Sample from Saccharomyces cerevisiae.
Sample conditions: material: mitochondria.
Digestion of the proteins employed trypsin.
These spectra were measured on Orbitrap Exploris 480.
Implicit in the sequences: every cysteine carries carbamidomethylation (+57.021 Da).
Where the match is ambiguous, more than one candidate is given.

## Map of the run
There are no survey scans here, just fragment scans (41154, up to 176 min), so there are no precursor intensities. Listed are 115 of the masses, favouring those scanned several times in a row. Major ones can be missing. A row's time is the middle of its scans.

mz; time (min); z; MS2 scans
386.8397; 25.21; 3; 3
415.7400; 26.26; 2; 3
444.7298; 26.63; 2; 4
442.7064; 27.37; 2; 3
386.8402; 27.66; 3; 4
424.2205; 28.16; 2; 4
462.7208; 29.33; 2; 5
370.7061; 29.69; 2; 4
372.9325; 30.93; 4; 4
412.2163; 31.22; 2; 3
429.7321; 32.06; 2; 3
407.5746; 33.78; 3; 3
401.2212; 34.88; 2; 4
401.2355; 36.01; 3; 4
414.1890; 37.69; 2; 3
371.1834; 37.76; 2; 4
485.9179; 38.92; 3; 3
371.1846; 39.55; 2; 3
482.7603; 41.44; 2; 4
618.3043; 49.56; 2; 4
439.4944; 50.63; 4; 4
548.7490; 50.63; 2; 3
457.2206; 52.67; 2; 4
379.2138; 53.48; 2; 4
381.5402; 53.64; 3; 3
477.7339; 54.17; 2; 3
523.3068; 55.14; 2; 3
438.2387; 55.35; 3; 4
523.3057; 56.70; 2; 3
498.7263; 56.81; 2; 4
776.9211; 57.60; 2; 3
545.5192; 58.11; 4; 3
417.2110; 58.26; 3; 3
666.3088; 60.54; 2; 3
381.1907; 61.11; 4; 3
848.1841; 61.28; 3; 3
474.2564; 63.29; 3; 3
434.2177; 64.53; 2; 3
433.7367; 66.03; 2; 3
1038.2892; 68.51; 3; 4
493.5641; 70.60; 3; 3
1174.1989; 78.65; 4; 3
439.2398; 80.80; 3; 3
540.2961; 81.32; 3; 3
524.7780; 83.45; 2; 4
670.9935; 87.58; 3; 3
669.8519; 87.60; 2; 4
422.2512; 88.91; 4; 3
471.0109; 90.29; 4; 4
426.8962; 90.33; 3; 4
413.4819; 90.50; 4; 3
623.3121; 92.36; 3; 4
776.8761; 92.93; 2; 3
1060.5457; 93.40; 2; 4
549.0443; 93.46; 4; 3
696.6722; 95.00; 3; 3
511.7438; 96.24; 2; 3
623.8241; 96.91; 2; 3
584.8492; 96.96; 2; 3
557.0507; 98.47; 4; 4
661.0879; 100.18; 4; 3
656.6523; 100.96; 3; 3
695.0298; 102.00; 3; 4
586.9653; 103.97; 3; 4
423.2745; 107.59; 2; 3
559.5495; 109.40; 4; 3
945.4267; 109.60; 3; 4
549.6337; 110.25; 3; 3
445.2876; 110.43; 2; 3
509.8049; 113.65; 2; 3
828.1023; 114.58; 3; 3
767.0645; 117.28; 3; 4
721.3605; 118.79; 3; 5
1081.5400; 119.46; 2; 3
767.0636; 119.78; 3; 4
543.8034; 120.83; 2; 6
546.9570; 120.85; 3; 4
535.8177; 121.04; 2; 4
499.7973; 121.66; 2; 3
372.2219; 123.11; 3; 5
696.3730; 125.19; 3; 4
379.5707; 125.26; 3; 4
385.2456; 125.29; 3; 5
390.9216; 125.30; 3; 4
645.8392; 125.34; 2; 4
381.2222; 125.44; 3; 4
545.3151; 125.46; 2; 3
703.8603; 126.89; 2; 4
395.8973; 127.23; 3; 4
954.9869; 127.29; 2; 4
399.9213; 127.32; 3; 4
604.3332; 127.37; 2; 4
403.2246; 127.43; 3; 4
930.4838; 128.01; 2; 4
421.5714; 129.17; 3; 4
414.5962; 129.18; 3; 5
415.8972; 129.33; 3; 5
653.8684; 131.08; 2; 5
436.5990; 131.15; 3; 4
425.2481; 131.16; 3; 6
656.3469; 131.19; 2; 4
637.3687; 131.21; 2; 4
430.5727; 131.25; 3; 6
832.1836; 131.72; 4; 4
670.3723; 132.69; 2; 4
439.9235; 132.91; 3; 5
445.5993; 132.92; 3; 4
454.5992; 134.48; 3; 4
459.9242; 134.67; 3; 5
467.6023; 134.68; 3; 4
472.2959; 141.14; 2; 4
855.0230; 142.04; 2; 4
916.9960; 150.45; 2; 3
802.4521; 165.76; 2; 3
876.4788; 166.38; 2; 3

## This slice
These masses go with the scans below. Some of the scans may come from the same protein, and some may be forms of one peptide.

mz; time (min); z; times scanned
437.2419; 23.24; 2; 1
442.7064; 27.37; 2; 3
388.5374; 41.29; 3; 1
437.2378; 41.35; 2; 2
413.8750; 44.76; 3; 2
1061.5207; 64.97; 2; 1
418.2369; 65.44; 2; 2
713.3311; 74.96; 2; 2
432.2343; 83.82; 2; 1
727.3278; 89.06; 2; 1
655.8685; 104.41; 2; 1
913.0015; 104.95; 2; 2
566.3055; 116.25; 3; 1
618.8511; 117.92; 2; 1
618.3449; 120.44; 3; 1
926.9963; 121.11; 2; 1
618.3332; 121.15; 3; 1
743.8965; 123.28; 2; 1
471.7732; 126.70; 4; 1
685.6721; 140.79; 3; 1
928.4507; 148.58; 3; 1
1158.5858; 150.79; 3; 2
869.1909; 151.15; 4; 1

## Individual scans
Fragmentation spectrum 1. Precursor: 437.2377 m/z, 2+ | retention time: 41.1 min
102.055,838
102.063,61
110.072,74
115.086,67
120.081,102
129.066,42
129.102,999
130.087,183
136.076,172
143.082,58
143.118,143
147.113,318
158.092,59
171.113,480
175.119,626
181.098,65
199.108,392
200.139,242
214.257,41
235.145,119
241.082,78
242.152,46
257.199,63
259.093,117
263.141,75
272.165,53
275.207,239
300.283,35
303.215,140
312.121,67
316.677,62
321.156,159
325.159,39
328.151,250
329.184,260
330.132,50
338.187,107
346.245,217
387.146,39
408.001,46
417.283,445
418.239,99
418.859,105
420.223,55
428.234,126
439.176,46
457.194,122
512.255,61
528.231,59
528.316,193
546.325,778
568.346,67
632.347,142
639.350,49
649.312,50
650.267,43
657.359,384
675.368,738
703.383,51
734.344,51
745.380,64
Explained peaks: {"y1": 147.11, "y2": 275.21, "y3": 346.25, "y4": 417.28, "y5": 546.33, "y6": 675.37, "y6^2": 338.19, "b2": 199.11, "b3": 328.15, "b4": 457.19, "b5": 528.23, "y1-H2O": 129.10, "y1-NH3": 130.09, "y2-H2O": 257.20, "y5-H2O": 528.32, "y6-H2O": 657.36, "y6-H2O^2": 329.18, "b2-H2O": 181.10, "a2": 171.11, "parent-H2O^2": 428.23, "AA-CO internal": 115.09, "AA internal": 143.08, "AK internal": 200.14, "EE-H2O internal": 241.08, "EE internal": 259.09, "EEA-H2O internal": 312.12, "EEA internal": 330.13, "imm E": 102.06}
Peptide: (fo)-GLEEAAKK, probability 0.90
From: Small ribosomal subunit protein uS2m (MRP4, P32902)

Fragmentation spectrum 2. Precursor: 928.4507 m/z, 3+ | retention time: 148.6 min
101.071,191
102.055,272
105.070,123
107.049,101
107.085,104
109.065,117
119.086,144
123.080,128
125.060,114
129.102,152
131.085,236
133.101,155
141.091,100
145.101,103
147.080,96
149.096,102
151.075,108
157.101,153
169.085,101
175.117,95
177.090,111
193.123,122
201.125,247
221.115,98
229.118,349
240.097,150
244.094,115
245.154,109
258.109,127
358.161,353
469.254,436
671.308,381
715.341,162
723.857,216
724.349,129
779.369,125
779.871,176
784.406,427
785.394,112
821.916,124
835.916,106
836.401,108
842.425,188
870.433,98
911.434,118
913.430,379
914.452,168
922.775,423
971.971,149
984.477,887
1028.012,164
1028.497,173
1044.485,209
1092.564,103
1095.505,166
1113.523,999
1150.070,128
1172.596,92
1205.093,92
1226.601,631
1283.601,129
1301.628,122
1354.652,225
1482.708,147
Explained peaks: {"y1": 175.12, "y3": 469.25, "y5": 671.31, "y6": 784.41, "y7": 913.43, "y8": 984.48, "y9": 1113.52, "y10": 1226.60, "y11": 1354.65, "y12": 1482.71, "y14^2": 870.43, "y17^2": 1028.01, "b2": 229.12, "b3": 358.16, "b7": 842.43, "b9": 1044.49, "b10": 1172.60, "b11": 1301.63, "b12^2": 715.34, "b13^2": 779.37, "b14^2": 835.92, "y9-H2O": 1095.51, "y20-NH3^2": 1205.09, "b8-H2O": 911.43, "b11-H2O": 1283.60, "a2": 201.13, "parent-NH3^3": 922.78, "EQ-H2O internal": 240.10, "QD internal": 244.09, "EQ internal": 258.11, "imm Q": 101.07, "imm E": 102.06, "b13^2 isotope": 779.87}
Peptide: (fo)-SLEQDKLSDKEQQLEAELSDFFR, probability 0.80; alternatively S(fo)LEQDKLSDKEQQLEAELSDFFR, probability 0.05
Too few site-determining ions to place the modification firmly.
From: Small ribosomal subunit protein uS2m (MRP4, P32902)

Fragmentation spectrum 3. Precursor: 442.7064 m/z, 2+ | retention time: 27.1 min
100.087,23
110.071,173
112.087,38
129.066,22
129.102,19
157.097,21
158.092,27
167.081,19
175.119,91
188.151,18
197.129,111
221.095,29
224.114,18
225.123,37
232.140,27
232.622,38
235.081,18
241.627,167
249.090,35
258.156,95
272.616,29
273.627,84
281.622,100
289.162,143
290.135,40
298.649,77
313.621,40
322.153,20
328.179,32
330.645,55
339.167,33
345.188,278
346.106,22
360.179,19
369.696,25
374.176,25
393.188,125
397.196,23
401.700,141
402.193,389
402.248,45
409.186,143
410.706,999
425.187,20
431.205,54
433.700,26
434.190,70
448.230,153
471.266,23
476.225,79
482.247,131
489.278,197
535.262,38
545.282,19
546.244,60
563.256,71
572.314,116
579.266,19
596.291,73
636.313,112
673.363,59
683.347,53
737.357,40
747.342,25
Explained peaks: {"y1": 175.12, "y2": 322.15, "y3": 409.19, "y4": 546.24, "y4^2": 273.63, "y5^2": 330.65, "b2": 225.12, "b3": 339.17, "b4": 476.23, "b5": 563.26, "y1-NH3": 158.09, "y2-CH4SO": 258.16, "y3-CH4SO": 345.19, "y4-CH4SO": 482.25, "y4-CH4SO^2": 241.63, "y5-CH4SO": 596.29, "y5-CH4SO^2": 298.65, "a2": 197.13, "a4": 448.23, "a5": 535.26, "parent-CH4SO^2": 410.71, "parent-H2O^2": 433.70, "parent-NH3^2": 434.19, "imm H": 110.07, "imm R-NH3": 112.09}
Peptide: Q(-nh3)LNHSM(ox)R, probability 0.40; alternatively QLN(-nh3)HSM(ox)R, probability 0.25
Too few site-determining ions to place the modification firmly.
From: Small ribosomal subunit protein uS2m (MRP4, P32902), if the peptide is right

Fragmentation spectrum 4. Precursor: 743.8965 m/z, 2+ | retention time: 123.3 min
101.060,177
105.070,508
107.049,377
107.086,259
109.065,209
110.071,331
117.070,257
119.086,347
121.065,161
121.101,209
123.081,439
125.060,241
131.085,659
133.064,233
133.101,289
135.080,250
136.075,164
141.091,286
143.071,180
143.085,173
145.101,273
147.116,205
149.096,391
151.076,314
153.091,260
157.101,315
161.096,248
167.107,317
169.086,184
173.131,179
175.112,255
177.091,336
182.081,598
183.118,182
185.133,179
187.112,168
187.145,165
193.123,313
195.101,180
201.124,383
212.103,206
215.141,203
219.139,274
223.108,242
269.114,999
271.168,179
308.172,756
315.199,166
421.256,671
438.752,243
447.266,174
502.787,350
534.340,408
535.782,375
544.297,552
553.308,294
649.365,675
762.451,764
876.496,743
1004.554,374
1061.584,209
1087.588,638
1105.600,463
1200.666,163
Explained peaks: {"y1": 182.08, "y2": 269.11, "b3": 308.17, "b4": 421.26, "b5": 534.34, "b6": 649.37, "b7": 762.45, "b8": 876.50, "b8^2": 438.75, "b9": 1004.55, "b10": 1105.60, "b10^2": 553.31, "b10-H2O": 1087.59, "b10-H2O^2": 544.30, "b11-H2O": 1200.67, "LS-CO internal": 173.13, "TL-CO internal": 187.15, "LS internal": 201.12, "TL internal": 215.14, "imm H": 110.07, "imm Y": 136.08}
Peptide: GIHIIDLNQTLSY, probability 0.99
From: Small ribosomal subunit protein uS2m (MRP4, P32902)

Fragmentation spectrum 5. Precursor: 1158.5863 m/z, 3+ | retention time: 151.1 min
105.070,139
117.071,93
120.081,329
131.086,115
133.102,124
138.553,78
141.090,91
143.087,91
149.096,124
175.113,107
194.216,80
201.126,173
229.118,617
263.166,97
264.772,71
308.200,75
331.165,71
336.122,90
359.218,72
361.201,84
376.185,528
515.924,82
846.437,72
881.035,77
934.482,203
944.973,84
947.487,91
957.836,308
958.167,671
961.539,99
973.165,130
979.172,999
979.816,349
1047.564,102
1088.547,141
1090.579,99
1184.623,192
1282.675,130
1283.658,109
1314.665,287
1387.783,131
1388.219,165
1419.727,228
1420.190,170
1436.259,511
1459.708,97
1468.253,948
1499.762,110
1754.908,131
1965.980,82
Explained peaks: {"y2": 361.20, "y8": 934.48, "y9": 1047.56, "y10": 1184.62, "y24^2": 1314.67, "y26^2": 1419.73, "y27^2": 1468.25, "b2": 229.12, "b3": 376.19, "b7": 846.44, "b13": 1499.76, "y27-CH4SO^2": 1436.26, "a2": 201.13, "imm F": 120.08}
Peptide: DIFYPPLPENITVESLM(ox)SAGVHLGQSTSLWR, probability 0.90
From: Small ribosomal subunit protein uS2m (MRP4, P32902)

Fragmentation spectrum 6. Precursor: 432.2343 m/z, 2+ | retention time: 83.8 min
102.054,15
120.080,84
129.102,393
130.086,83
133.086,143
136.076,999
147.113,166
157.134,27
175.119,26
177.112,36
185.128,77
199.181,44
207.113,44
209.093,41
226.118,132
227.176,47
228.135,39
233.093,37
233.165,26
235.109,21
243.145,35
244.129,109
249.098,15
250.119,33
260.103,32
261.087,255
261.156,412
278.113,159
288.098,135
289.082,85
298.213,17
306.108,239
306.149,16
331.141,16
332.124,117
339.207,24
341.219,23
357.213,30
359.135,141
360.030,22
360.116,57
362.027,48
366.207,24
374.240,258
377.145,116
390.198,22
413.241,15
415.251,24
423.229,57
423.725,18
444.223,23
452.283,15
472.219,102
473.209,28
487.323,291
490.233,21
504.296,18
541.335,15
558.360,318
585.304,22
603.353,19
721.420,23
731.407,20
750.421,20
Explained peaks: {"y1": 147.11, "y2": 261.16, "y3": 374.24, "y4": 487.32, "y5": 558.36, "y6": 721.42, "b2": 306.11, "b3": 377.15, "b4": 490.23, "y1-H2O": 129.10, "y1-NH3": 130.09, "y2-H2O": 243.15, "y2-NH3": 244.13, "y3-NH3": 357.21, "y5-NH3": 541.34, "b2-H2O": 288.10, "b2-NH3": 289.08, "b3-H2O": 359.14, "b3-NH3": 360.12, "b4-H2O": 472.22, "b5-H2O": 585.30, "a2": 278.11, "parent-H2O^2": 423.23, "parent-NH3^2": 423.73, "AL-CO internal": 157.13, "AL internal": 185.13, "LL-CO internal": 199.18, "YA-CO internal": 207.11, "LL internal": 227.18, "LN internal": 228.14, "YA internal": 235.11, "ALL internal": 298.21, "LLN internal": 341.22, "imm Y": 136.08}
Peptide: (fo)-NYALLNK, probability 0.60
From: Small ribosomal subunit protein uS2m (MRP4, P32902), if the peptide is right

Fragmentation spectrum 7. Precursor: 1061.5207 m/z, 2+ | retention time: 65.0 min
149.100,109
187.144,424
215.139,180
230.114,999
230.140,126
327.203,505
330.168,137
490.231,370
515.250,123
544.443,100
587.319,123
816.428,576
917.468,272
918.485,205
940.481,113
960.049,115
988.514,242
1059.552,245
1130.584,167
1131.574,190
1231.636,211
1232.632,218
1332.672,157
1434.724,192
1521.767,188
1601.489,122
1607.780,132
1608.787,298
Explained peaks: {"y2": 230.11, "y4": 490.23, "y7": 816.43, "y8": 917.47, "y9": 988.51, "y10": 1059.55, "y11": 1130.58, "y12": 1231.64, "y13": 1332.67, "y16": 1607.78, "b2": 215.14, "b3": 330.17, "b5": 515.25, "a2": 187.14, "PTK internal": 327.20, "PTKPY internal": 587.32, "y12 isotope": 1232.63}
Peptide: TLDGQSSTTTAAATPTKPYPN, probability 0.99
From: Small ribosomal subunit protein uS2m (MRP4, P32902)

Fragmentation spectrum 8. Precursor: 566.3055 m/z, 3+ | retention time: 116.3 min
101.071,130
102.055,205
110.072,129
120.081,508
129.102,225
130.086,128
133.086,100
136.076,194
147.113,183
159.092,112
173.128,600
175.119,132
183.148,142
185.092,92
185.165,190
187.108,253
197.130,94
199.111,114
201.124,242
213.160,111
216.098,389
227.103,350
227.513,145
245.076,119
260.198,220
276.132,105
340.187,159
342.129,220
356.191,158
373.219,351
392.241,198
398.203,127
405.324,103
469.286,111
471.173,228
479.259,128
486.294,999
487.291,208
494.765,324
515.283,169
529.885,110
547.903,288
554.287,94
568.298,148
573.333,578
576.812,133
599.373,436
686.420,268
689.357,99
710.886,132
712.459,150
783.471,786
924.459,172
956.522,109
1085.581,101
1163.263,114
Explained peaks: {"y1": 147.11, "y2": 260.20, "y4": 486.29, "y5": 599.37, "y6": 712.46, "y8": 956.52, "y9": 1085.58, "b2": 201.12, "b5": 515.28, "y1-H2O": 129.10, "y1-NH3": 130.09, "b4-H2O": 398.20, "a2": 173.13, "a5": 487.29, "LPE internal": 340.19, "PED internal": 342.13, "PEDE internal": 471.17, "imm Q": 101.07, "imm E": 102.06}
Peptide: SLSQVPEDEILPELK, probability 0.99
From: Small ribosomal subunit protein uS2m (MRP4, P32902)

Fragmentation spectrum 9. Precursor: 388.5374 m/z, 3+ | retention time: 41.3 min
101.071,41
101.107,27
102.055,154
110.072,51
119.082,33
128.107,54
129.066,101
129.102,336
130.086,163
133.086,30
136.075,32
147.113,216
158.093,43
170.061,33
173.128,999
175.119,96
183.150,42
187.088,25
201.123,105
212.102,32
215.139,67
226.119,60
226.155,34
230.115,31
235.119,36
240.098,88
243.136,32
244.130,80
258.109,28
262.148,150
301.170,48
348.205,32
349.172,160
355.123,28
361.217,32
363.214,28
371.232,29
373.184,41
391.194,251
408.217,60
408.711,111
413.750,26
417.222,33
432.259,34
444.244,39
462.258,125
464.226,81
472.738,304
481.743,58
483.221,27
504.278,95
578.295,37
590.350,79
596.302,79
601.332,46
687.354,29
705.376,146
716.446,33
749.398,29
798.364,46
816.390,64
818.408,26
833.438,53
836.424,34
Explained peaks: {"y1": 147.11, "y3": 349.17, "y4": 462.26, "y5": 590.35, "y6": 705.38, "y7": 833.44, "y7^2": 417.22, "y8^2": 481.74, "b2": 201.12, "y1-H2O": 129.10, "y1-NH3": 130.09, "y2-H2O": 244.13, "y4-H2O": 444.24, "y7-H2O^2": 408.22, "y7-NH3^2": 408.71, "y8-H2O^2": 472.74, "a2": 173.13, "LE-CO internal": 215.14, "EQ-CO internal": 230.12, "EQ-H2O internal": 240.10, "LE internal": 243.14, "EQ internal": 258.11, "imm Q": 101.07, "imm K": 101.11, "imm E": 102.06}
Peptide: SLEQDKLSDK isolated at M+1, probability 0.99
From: Small ribosomal subunit protein uS2m (MRP4, P32902)

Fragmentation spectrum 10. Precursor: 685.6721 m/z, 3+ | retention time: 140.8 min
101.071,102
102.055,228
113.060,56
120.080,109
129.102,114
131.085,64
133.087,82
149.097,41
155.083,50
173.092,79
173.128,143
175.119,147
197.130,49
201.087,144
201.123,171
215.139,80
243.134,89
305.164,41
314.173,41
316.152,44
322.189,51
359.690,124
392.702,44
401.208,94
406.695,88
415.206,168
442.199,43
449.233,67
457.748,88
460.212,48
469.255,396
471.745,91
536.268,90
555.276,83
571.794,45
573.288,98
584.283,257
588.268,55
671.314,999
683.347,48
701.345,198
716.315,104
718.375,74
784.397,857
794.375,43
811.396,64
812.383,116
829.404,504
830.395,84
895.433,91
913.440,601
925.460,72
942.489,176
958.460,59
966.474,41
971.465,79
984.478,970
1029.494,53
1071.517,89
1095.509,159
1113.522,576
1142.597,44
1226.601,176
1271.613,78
Explained peaks: {"y1": 175.12, "y2": 322.19, "y3": 469.26, "y4": 584.28, "y5": 671.31, "y6": 784.40, "y6^2": 392.70, "y7": 913.44, "y8": 984.48, "y9": 1113.52, "y10": 1226.60, "y16^2": 971.47, "b2": 201.12, "b3": 316.15, "b5": 573.29, "b6": 701.35, "b7": 829.40, "b7^2": 415.21, "b8": 942.49, "b8^2": 471.75, "b9^2": 536.27, "b11": 1271.61, "y2-NH3": 305.16, "y7-H2O": 895.43, "y8-H2O": 966.47, "y9-H2O": 1095.51, "b5-H2O": 555.28, "b7-H2O": 811.40, "b7-NH3": 812.38, "b7-NH3^2": 406.70, "b8-NH3": 925.46, "a2": 173.13, "EA-CO internal": 173.09, "EA internal": 201.09, "LE-CO internal": 215.14, "LE internal": 243.13, "LEA internal": 314.17, "imm Q": 101.07, "imm E": 102.06, "imm F": 120.08}
Peptide: LSDKEQQLEAELSDFFR, probability 0.99
From: Small ribosomal subunit protein uS2m (MRP4, P32902)

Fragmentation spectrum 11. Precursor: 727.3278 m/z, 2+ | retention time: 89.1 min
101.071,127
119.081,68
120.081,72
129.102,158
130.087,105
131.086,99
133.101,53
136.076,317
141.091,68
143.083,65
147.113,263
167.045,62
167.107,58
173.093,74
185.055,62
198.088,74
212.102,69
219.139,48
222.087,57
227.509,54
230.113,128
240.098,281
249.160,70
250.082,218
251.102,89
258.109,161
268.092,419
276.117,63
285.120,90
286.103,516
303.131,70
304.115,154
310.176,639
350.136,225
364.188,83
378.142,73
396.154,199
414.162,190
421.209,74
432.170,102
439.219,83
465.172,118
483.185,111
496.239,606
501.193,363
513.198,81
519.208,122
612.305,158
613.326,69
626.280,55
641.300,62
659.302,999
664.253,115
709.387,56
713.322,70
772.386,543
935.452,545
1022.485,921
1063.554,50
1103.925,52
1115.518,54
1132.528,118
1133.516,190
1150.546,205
Explained peaks: {"y1": 147.11, "y2": 310.18, "y3": 439.22, "y4": 496.24, "y5": 659.30, "y6": 772.39, "y7": 935.45, "y8": 1022.49, "y9": 1150.55, "b3": 304.12, "b4": 432.17, "b5": 519.21, "y1-H2O": 129.10, "y1-NH3": 130.09, "y3-H2O": 421.21, "y5-H2O": 641.30, "y9-H2O": 1132.53, "y9-NH3": 1133.52, "b2-H2O": 185.06, "b3-H2O": 286.10, "b4-H2O": 414.16, "b5-H2O": 501.19, "b6-H2O": 664.25, "a3": 276.12, "TQ-H2O internal": 212.10, "TQ internal": 230.11, "SY internal": 251.10, "YGE internal": 350.14, "SYI internal": 364.19, "YGEY internal": 513.20, "imm Q": 101.07, "imm Y": 136.08}
Peptide: (fo)-SSTQSYIYGEYK, probability 0.90
From: Small ribosomal subunit protein uS2m (MRP4, P32902)

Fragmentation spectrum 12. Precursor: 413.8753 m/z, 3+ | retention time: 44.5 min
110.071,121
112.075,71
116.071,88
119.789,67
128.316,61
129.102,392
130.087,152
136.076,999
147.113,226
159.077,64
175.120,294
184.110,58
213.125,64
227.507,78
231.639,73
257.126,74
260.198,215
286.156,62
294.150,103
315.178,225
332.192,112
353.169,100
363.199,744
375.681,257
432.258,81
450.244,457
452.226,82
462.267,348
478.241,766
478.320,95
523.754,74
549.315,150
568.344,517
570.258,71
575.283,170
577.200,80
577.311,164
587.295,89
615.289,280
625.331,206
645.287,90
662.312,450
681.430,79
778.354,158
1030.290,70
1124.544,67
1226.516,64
Explained peaks: {"y1": 175.12, "y3": 363.20, "y4": 462.27, "y4^2": 231.64, "y5": 625.33, "b4": 452.23, "b5": 615.29, "b6": 778.35, "a5": 587.30, "imm H": 110.07, "imm Y": 136.08}
Peptide: KT(fo)HGYYVSTR, probability 0.60; alternatively K(fo)THGYYVSTR, probability 0.15
Too few site-determining ions to place the modification firmly.
From: Small ribosomal subunit protein uS2m (MRP4, P32902), if the peptide is right

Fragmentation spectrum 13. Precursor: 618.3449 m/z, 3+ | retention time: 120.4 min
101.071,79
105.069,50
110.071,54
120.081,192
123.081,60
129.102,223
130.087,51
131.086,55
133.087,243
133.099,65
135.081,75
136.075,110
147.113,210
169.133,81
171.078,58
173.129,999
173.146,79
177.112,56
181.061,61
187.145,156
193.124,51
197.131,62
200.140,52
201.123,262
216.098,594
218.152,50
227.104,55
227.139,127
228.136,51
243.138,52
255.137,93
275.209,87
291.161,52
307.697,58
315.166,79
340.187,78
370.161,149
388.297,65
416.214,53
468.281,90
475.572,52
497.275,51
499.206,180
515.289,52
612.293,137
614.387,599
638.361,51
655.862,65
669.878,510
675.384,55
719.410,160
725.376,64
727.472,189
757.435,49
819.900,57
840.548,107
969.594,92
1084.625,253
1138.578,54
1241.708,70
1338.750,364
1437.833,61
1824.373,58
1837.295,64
Explained peaks: none made
Peptide: unidentified

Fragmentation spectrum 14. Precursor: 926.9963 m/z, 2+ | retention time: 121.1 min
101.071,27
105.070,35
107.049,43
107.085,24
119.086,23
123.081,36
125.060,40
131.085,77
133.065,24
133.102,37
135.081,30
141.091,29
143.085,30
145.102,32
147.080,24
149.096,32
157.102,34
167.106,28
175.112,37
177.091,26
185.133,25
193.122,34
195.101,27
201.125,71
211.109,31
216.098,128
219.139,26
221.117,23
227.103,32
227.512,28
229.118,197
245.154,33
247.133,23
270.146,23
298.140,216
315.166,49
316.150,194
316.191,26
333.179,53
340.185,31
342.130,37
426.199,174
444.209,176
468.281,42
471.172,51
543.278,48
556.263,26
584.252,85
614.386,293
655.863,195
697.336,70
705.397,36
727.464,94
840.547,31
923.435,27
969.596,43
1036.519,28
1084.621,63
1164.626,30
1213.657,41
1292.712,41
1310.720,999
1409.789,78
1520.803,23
Explained peaks: {"y5": 614.39, "y6": 727.46, "y7": 840.55, "y8": 969.60, "y9": 1084.62, "y10": 1213.66, "y11": 1310.72, "y11^2": 655.86, "y12": 1409.79, "y12^2": 705.40, "b2": 229.12, "b3": 316.15, "b4": 444.21, "b5": 543.28, "y11-H2O": 1292.71, "y13-NH3": 1520.80, "b2-H2O": 211.11, "b3-H2O": 298.14, "b4-H2O": 426.20, "a2": 201.13, "SQ internal": 216.10, "PE internal": 227.10, "SQV internal": 315.17, "LPE internal": 340.19, "PED internal": 342.13, "PELK internal": 468.28, "PEDE internal": 471.17, "PEDEI internal": 584.25, "PEDEIL internal": 697.34, "imm Q": 101.07}
Peptide: (fo)-SLSQVPEDEILPELKK, probability 0.85
From: Small ribosomal subunit protein uS2m (MRP4, P32902)

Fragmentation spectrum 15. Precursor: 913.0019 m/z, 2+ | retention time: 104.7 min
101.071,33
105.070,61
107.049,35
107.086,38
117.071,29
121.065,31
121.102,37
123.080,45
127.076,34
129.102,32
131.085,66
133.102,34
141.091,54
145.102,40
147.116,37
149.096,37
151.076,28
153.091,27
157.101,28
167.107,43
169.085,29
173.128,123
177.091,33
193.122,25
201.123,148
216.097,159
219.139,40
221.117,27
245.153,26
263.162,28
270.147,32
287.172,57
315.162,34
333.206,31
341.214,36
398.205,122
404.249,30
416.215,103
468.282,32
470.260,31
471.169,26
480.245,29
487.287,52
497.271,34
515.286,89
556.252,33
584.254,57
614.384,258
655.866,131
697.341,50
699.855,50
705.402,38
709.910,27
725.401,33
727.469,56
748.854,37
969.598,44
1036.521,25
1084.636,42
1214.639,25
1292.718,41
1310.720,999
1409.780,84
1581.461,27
Against scan 14, the neutral mass is about 27.99 Da lighter. Shared peaks include scan 14's y5, y6, y8, y9, y11, y11^2, y12 and y12^2. Moved by the same mass: scan 14's b2 to 201.12, b4 to 416.22, b5 to 515.29.
Explained peaks: {"y5": 614.38, "y6": 727.47, "y8": 969.60, "y9": 1084.64, "y11": 1310.72, "y11^2": 655.87, "y12": 1409.78, "y12^2": 705.40, "b2": 201.12, "b4": 416.22, "b5": 515.29, "y1-H2O": 129.10, "y11-H2O": 1292.72, "b3-H2O": 270.15, "b4-H2O": 398.21, "b5-H2O": 497.27, "a2": 173.13, "a5": 487.29, "SQ internal": 216.10, "PELK internal": 468.28, "PEDE internal": 471.17, "PEDEI internal": 584.25, "PEDEIL internal": 697.34, "imm Q": 101.07}
Peptide: SLSQVPEDEILPELKK, probability 0.90
From: Small ribosomal subunit protein uS2m (MRP4, P32902)

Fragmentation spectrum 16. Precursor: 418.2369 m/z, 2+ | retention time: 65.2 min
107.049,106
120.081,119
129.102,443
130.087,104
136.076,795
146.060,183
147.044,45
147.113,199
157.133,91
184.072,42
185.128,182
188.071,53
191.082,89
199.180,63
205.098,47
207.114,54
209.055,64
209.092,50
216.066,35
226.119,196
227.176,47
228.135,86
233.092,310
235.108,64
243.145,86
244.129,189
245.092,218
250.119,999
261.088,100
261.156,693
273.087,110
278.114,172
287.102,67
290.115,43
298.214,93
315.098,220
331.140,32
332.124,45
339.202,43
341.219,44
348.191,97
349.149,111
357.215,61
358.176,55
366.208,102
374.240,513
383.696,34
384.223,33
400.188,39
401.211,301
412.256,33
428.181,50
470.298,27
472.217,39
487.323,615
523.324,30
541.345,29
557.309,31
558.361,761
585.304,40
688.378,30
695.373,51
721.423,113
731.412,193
Explained peaks: {"y1": 147.11, "y2": 261.16, "y3": 374.24, "y4": 487.32, "y5": 558.36, "y6": 721.42, "b2": 278.11, "b3": 349.15, "y1-H2O": 129.10, "y1-NH3": 130.09, "y2-H2O": 243.15, "y2-NH3": 244.13, "y3-NH3": 357.22, "y4-NH3": 470.30, "b2-NH3": 261.09, "b3-H2O": 331.14, "b3-NH3": 332.12, "b5-H2O": 557.31, "a2": 250.12, "AL-CO internal": 157.13, "AL internal": 185.13, "LL-CO internal": 199.18, "YA-CO internal": 207.11, "LL internal": 227.18, "LN internal": 228.14, "YA internal": 235.11, "ALL internal": 298.21, "LLN internal": 341.22, "YAL internal": 348.19, "ALLN internal": 412.26, "imm Y": 136.08}
Peptide: NYALLNK, probability 0.99
From: Small ribosomal subunit protein uS2m (MRP4, P32902)

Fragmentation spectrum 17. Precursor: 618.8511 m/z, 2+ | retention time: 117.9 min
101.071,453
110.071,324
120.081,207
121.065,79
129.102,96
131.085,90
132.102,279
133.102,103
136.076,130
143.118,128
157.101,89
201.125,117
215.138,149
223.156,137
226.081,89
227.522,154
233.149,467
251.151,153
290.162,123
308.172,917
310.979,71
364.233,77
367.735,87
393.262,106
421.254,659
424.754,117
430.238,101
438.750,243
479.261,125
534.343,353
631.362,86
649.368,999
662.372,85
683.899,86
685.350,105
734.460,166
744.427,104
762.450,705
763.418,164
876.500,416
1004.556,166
Compared with scan 4, this peptide measures about 250.09 Da lighter. Shared peaks include that scan's b3, b4, b5, b6, b7, b8, b8^2 and b9.
Explained peaks: {"y1": 132.10, "y2": 233.15, "b3": 308.17, "b4": 421.25, "b5": 534.34, "b6": 649.37, "b7": 762.45, "b8": 876.50, "b8^2": 438.75, "b9": 1004.56, "y2-H2O": 215.14, "y6-H2O": 685.35, "b3-H2O": 290.16, "b6-H2O": 631.36, "b8-NH3^2": 430.24, "a2": 143.12, "a4": 393.26, "a7": 734.46, "IH-CO internal": 223.16, "IH internal": 251.15, "IHI internal": 364.23, "HIID internal": 479.26, "imm Q": 101.07, "imm H": 110.07}
Peptide: GIHIIDLNQTL, probability 0.99
From: Small ribosomal subunit protein uS2m (MRP4, P32902)

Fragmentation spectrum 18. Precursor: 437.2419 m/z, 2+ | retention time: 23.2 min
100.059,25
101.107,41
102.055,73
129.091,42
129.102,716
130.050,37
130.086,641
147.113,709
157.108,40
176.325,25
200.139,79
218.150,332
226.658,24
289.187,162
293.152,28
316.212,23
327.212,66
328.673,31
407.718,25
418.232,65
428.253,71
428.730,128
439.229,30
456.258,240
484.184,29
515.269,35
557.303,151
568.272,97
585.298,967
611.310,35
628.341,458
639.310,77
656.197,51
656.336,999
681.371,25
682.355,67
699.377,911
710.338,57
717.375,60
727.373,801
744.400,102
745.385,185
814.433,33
Explained peaks: {"y1": 147.11, "y2": 218.15, "y3": 289.19, "y4": 418.23, "y7": 717.38, "b3": 327.21, "b4": 456.26, "b5": 585.30, "b5^2": 293.15, "b6": 656.34, "b6^2": 328.67, "b7": 727.37, "y1-H2O": 129.10, "y1-NH3": 130.09, "y2-H2O": 200.14, "b4-NH3": 439.23, "b5-NH3": 568.27, "b6-NH3": 639.31, "b7-NH3": 710.34, "a5": 557.30, "a6": 628.34, "a7": 699.38, "parent-NH3^2": 428.73, "imm K": 101.11, "imm E": 102.06}
Peptide: RGLEEAAK, probability 0.99
From: Small ribosomal subunit protein uS2m (MRP4, P32902)

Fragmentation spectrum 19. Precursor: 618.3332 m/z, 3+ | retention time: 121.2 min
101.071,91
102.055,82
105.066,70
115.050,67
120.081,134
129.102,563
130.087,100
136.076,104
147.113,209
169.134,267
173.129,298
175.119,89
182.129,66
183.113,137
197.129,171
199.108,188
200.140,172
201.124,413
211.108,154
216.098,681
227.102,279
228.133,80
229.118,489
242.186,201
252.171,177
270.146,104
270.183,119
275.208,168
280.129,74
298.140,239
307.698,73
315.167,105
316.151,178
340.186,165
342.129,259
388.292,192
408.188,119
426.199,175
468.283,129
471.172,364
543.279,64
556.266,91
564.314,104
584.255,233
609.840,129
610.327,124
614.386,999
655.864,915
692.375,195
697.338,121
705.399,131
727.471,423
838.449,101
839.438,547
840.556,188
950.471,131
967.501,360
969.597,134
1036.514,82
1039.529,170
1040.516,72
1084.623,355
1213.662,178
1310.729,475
Same neutral mass as scan 14, in a different charge state and at about the same time. The peaks in common include that scan's y6, y7, y8, y9, y10, y11, y11^2 and y12^2.
Explained peaks: {"y1": 147.11, "y2": 275.21, "y3": 388.29, "y5": 614.39, "y5^2": 307.70, "y6": 727.47, "y7": 840.56, "y8": 969.60, "y9": 1084.62, "y10": 1213.66, "y11": 1310.73, "y11^2": 655.86, "y12^2": 705.40, "b2": 229.12, "b3": 316.15, "b5": 543.28, "y1-H2O": 129.10, "y1-NH3": 130.09, "b2-H2O": 211.11, "b3-H2O": 298.14, "b4-H2O": 426.20, "a2": 201.12, "VP-CO internal": 169.13, "VP internal": 197.13, "PE-CO internal": 199.11, "QV-CO internal": 200.14, "SQ internal": 216.10, "PE internal": 227.10, "QV internal": 228.13, "LK internal": 242.19, "SQV internal": 315.17, "LPE internal": 340.19, "PED internal": 342.13, "PELK internal": 468.28, "PEDE internal": 471.17, "PEDEI internal": 584.26, "PEDEIL internal": 697.34, "imm Q": 101.07, "imm E": 102.06}
Peptide: (fo)-SLSQVPEDEILPELKK, probability 0.75; alternatively SLS(fo)QVPEDEILPELKK, probability 0.05; alternatively S(fo)LSQVPEDEILPELKK, probability 0.05
Too few site-determining ions to place the modification firmly.
From: Small ribosomal subunit protein uS2m (MRP4, P32902)

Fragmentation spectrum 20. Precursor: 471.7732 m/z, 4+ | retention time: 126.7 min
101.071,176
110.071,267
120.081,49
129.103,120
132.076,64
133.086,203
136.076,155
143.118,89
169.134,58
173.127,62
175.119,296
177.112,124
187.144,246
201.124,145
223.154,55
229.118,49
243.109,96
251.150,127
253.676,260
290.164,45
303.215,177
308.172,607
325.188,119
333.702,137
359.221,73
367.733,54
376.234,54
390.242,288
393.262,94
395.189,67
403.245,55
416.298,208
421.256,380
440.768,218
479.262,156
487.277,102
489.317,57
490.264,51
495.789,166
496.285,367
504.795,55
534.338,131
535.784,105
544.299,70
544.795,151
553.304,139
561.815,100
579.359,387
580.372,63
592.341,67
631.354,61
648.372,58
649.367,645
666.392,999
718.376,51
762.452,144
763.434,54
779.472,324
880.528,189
Compared with scan 4, the neutral mass is about 397.29 Da heavier. Shared peaks include scan 4's b3, b4, b5, b6, b7 and b10^2. Shifted by that mass: that scan's y1 to 579.36 (y4 here), y2 to 666.39 (y5 here).
Explained peaks: {"y1": 175.12, "y2": 303.22, "y3": 416.30, "y4": 579.36, "y5": 666.39, "y5^2": 333.70, "y6": 779.47, "y6^2": 390.24, "y7": 880.53, "y7^2": 440.77, "y8^2": 504.80, "y9^2": 561.82, "b3": 308.17, "b4": 421.26, "b5": 534.34, "b6": 649.37, "b6^2": 325.19, "b7": 762.45, "b10^2": 553.30, "y8-H2O^2": 495.79, "y8-NH3^2": 496.29, "b3-H2O": 290.16, "b4-H2O": 403.25, "b6-H2O": 631.35, "b10-H2O^2": 544.30, "b10-NH3^2": 544.80, "a2": 143.12, "a4": 393.26, "LS-CO internal": 173.13, "LS internal": 201.12, "IH-CO internal": 223.15, "ID internal": 229.12, "NQ internal": 243.11, "IH internal": 251.15, "HIID internal": 479.26, "imm Q": 101.07, "imm H": 110.07, "imm Y": 136.08}
Peptide: GIHIIDLNQTLSYLKR, probability 0.99
From: Small ribosomal subunit protein uS2m (MRP4, P32902)

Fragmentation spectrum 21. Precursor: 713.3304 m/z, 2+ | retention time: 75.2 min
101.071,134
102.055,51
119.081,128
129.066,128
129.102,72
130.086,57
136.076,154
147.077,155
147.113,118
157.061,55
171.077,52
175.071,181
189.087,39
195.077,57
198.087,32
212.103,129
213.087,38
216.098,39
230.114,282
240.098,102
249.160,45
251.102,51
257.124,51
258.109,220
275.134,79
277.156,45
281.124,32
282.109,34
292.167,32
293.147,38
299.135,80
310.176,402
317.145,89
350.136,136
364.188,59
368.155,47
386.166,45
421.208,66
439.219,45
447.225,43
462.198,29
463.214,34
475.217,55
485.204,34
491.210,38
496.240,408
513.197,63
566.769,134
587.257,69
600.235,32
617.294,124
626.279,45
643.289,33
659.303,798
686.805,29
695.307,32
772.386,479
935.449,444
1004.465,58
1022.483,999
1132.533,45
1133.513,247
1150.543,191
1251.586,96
Against scan 11, the neutral mass is about 27.99 Da lighter. The peaks in common include scan 11's y2, y3, y4, y5, y6, y7, y8 and y9. Shifted by that mass: that scan's b5 to 491.21.
Explained peaks: {"y1": 147.11, "y2": 310.18, "y3": 439.22, "y4": 496.24, "y5": 659.30, "y6": 772.39, "y7": 935.45, "y8": 1022.48, "y9": 1150.54, "y10": 1251.59, "b2": 175.07, "b5": 491.21, "y1-H2O": 129.10, "y1-NH3": 130.09, "y2-H2O": 292.17, "y2-NH3": 293.15, "y3-H2O": 421.21, "y8-H2O": 1004.47, "y9-H2O": 1132.53, "y9-NH3": 1133.51, "y9-H2O^2": 566.77, "y10-H2O^2": 617.29, "b2-H2O": 157.06, "b3-H2O": 258.11, "b4-H2O": 386.17, "a2": 147.08, "a5": 463.21, "ST-H2O internal": 171.08, "ST internal": 189.09, "QS-H2O internal": 198.09, "TQ-H2O internal": 212.10, "QS internal": 216.10, "TQ internal": 230.11, "YI-CO internal": 249.16, "SY internal": 251.10, "YI internal": 277.16, "STQ-H2O internal": 299.14, "STQ internal": 317.15, "YGE internal": 350.14, "SYI internal": 364.19, "YGEY internal": 513.20, "imm Q": 101.07, "imm E": 102.06, "imm Y": 136.08}
Peptide: SSTQSYIYGEYK, probability 0.99
From: Small ribosomal subunit protein uS2m (MRP4, P32902)

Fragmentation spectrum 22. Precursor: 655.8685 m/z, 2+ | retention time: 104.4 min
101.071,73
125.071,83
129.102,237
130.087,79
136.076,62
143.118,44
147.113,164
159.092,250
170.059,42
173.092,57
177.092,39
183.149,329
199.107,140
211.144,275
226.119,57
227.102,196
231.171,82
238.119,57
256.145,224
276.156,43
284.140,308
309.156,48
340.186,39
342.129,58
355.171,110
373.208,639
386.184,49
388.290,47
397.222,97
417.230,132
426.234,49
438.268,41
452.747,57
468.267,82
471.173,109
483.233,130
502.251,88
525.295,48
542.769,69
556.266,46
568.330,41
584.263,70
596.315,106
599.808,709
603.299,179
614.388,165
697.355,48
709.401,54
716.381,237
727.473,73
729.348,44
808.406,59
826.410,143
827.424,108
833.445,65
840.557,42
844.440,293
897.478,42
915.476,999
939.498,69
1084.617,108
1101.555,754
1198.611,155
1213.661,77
Compared with scan 15, the neutral mass is about 514.27 Da lighter. The peaks in common include scan 15's y5, y6 and y9.
Explained peaks: {"y1": 147.11, "y3": 388.29, "y5": 614.39, "y6": 727.47, "y7": 840.56, "y9": 1084.62, "y10": 1213.66, "b2": 227.10, "b3": 342.13, "b4": 471.17, "b5": 584.26, "y1-H2O": 129.10, "y1-NH3": 130.09, "a2": 199.11}
Peptide: PEDEILPELKK, probability 0.90
From: Small ribosomal subunit protein uS2m (MRP4, P32902)

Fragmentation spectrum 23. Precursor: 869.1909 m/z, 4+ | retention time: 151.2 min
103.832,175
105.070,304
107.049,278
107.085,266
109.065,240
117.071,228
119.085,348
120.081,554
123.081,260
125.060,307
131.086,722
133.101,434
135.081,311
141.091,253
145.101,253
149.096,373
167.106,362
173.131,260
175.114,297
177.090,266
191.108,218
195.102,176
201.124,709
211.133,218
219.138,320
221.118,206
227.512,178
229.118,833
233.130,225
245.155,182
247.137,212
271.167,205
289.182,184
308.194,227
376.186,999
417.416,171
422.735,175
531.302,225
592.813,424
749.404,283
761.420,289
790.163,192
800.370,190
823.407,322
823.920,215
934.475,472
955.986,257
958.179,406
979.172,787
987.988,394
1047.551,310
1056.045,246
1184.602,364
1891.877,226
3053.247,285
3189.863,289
The same neutral mass as scan 5, in a different charge state and at about the same time. Shared peaks include scan 5's b2, b3, y8, y9 and y10.
Explained peaks: {"y6": 749.40, "y8": 934.48, "y9": 1047.55, "y10": 1184.60, "y10^2": 592.81, "y15^2": 823.41, "y18^2": 987.99, "y27^3": 979.17, "b2": 229.12, "b3": 376.19, "y18-CH4SO^2": 955.99, "a2": 201.12, "imm F": 120.08}
Peptide: DIFYPPLPENITVESLM(ox)SAGVHLGQSTSLWR, probability 0.90
From: Small ribosomal subunit protein uS2m (MRP4, P32902)

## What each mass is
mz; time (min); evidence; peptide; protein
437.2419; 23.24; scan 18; RGLEEAAK; MRP4
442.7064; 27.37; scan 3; Q(-nh3)LNHSM(ox)R (only a guess); MRP4, if the peptide is right
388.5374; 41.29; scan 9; SLEQDKLSDK isolated at M+1; MRP4
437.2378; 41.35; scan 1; (fo)-GLEEAAKK; MRP4
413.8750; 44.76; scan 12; KT(fo)HGYYVSTR (uncertain); MRP4, if the peptide is right
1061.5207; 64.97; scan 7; TLDGQSSTTTAAATPTKPYPN; MRP4
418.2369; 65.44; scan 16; NYALLNK; MRP4
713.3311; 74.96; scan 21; SSTQSYIYGEYK; MRP4
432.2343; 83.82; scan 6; (fo)-NYALLNK (uncertain); MRP4, if the peptide is right
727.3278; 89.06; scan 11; (fo)-SSTQSYIYGEYK; MRP4
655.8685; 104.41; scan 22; PEDEILPELKK; MRP4
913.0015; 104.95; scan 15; SLSQVPEDEILPELKK; MRP4
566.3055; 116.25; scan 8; SLSQVPEDEILPELK; MRP4
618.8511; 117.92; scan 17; GIHIIDLNQTL; MRP4
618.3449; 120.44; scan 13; unknown; -
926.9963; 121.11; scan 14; (fo)-SLSQVPEDEILPELKK; MRP4
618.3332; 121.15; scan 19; (fo)-SLSQVPEDEILPELKK (site uncertain); MRP4
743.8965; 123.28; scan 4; GIHIIDLNQTLSY; MRP4
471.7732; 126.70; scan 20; GIHIIDLNQTLSYLKR; MRP4
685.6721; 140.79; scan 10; LSDKEQQLEAELSDFFR; MRP4
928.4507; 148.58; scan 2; (fo)-SLEQDKLSDKEQQLEAELSDFFR (site uncertain); MRP4
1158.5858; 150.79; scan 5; DIFYPPLPENITVESLM(ox)SAGVHLGQSTSLWR; MRP4
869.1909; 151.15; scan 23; DIFYPPLPENITVESLM(ox)SAGVHLGQSTSLWR; MRP4

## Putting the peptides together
- Scans 1, 2, 4, 5, 7, 8, 9, 10, 11, 14, 15, 16, 17, 18, 19, 20, 21, 22 and 23: 15 peptides of Small ribosomal subunit protein uS2m (MRP4, P32902). These scans cover residues 60-105, 111-131, 173-231 and 257-265 of its 394 residues. Scans 3, 6 and 12 may belong here too.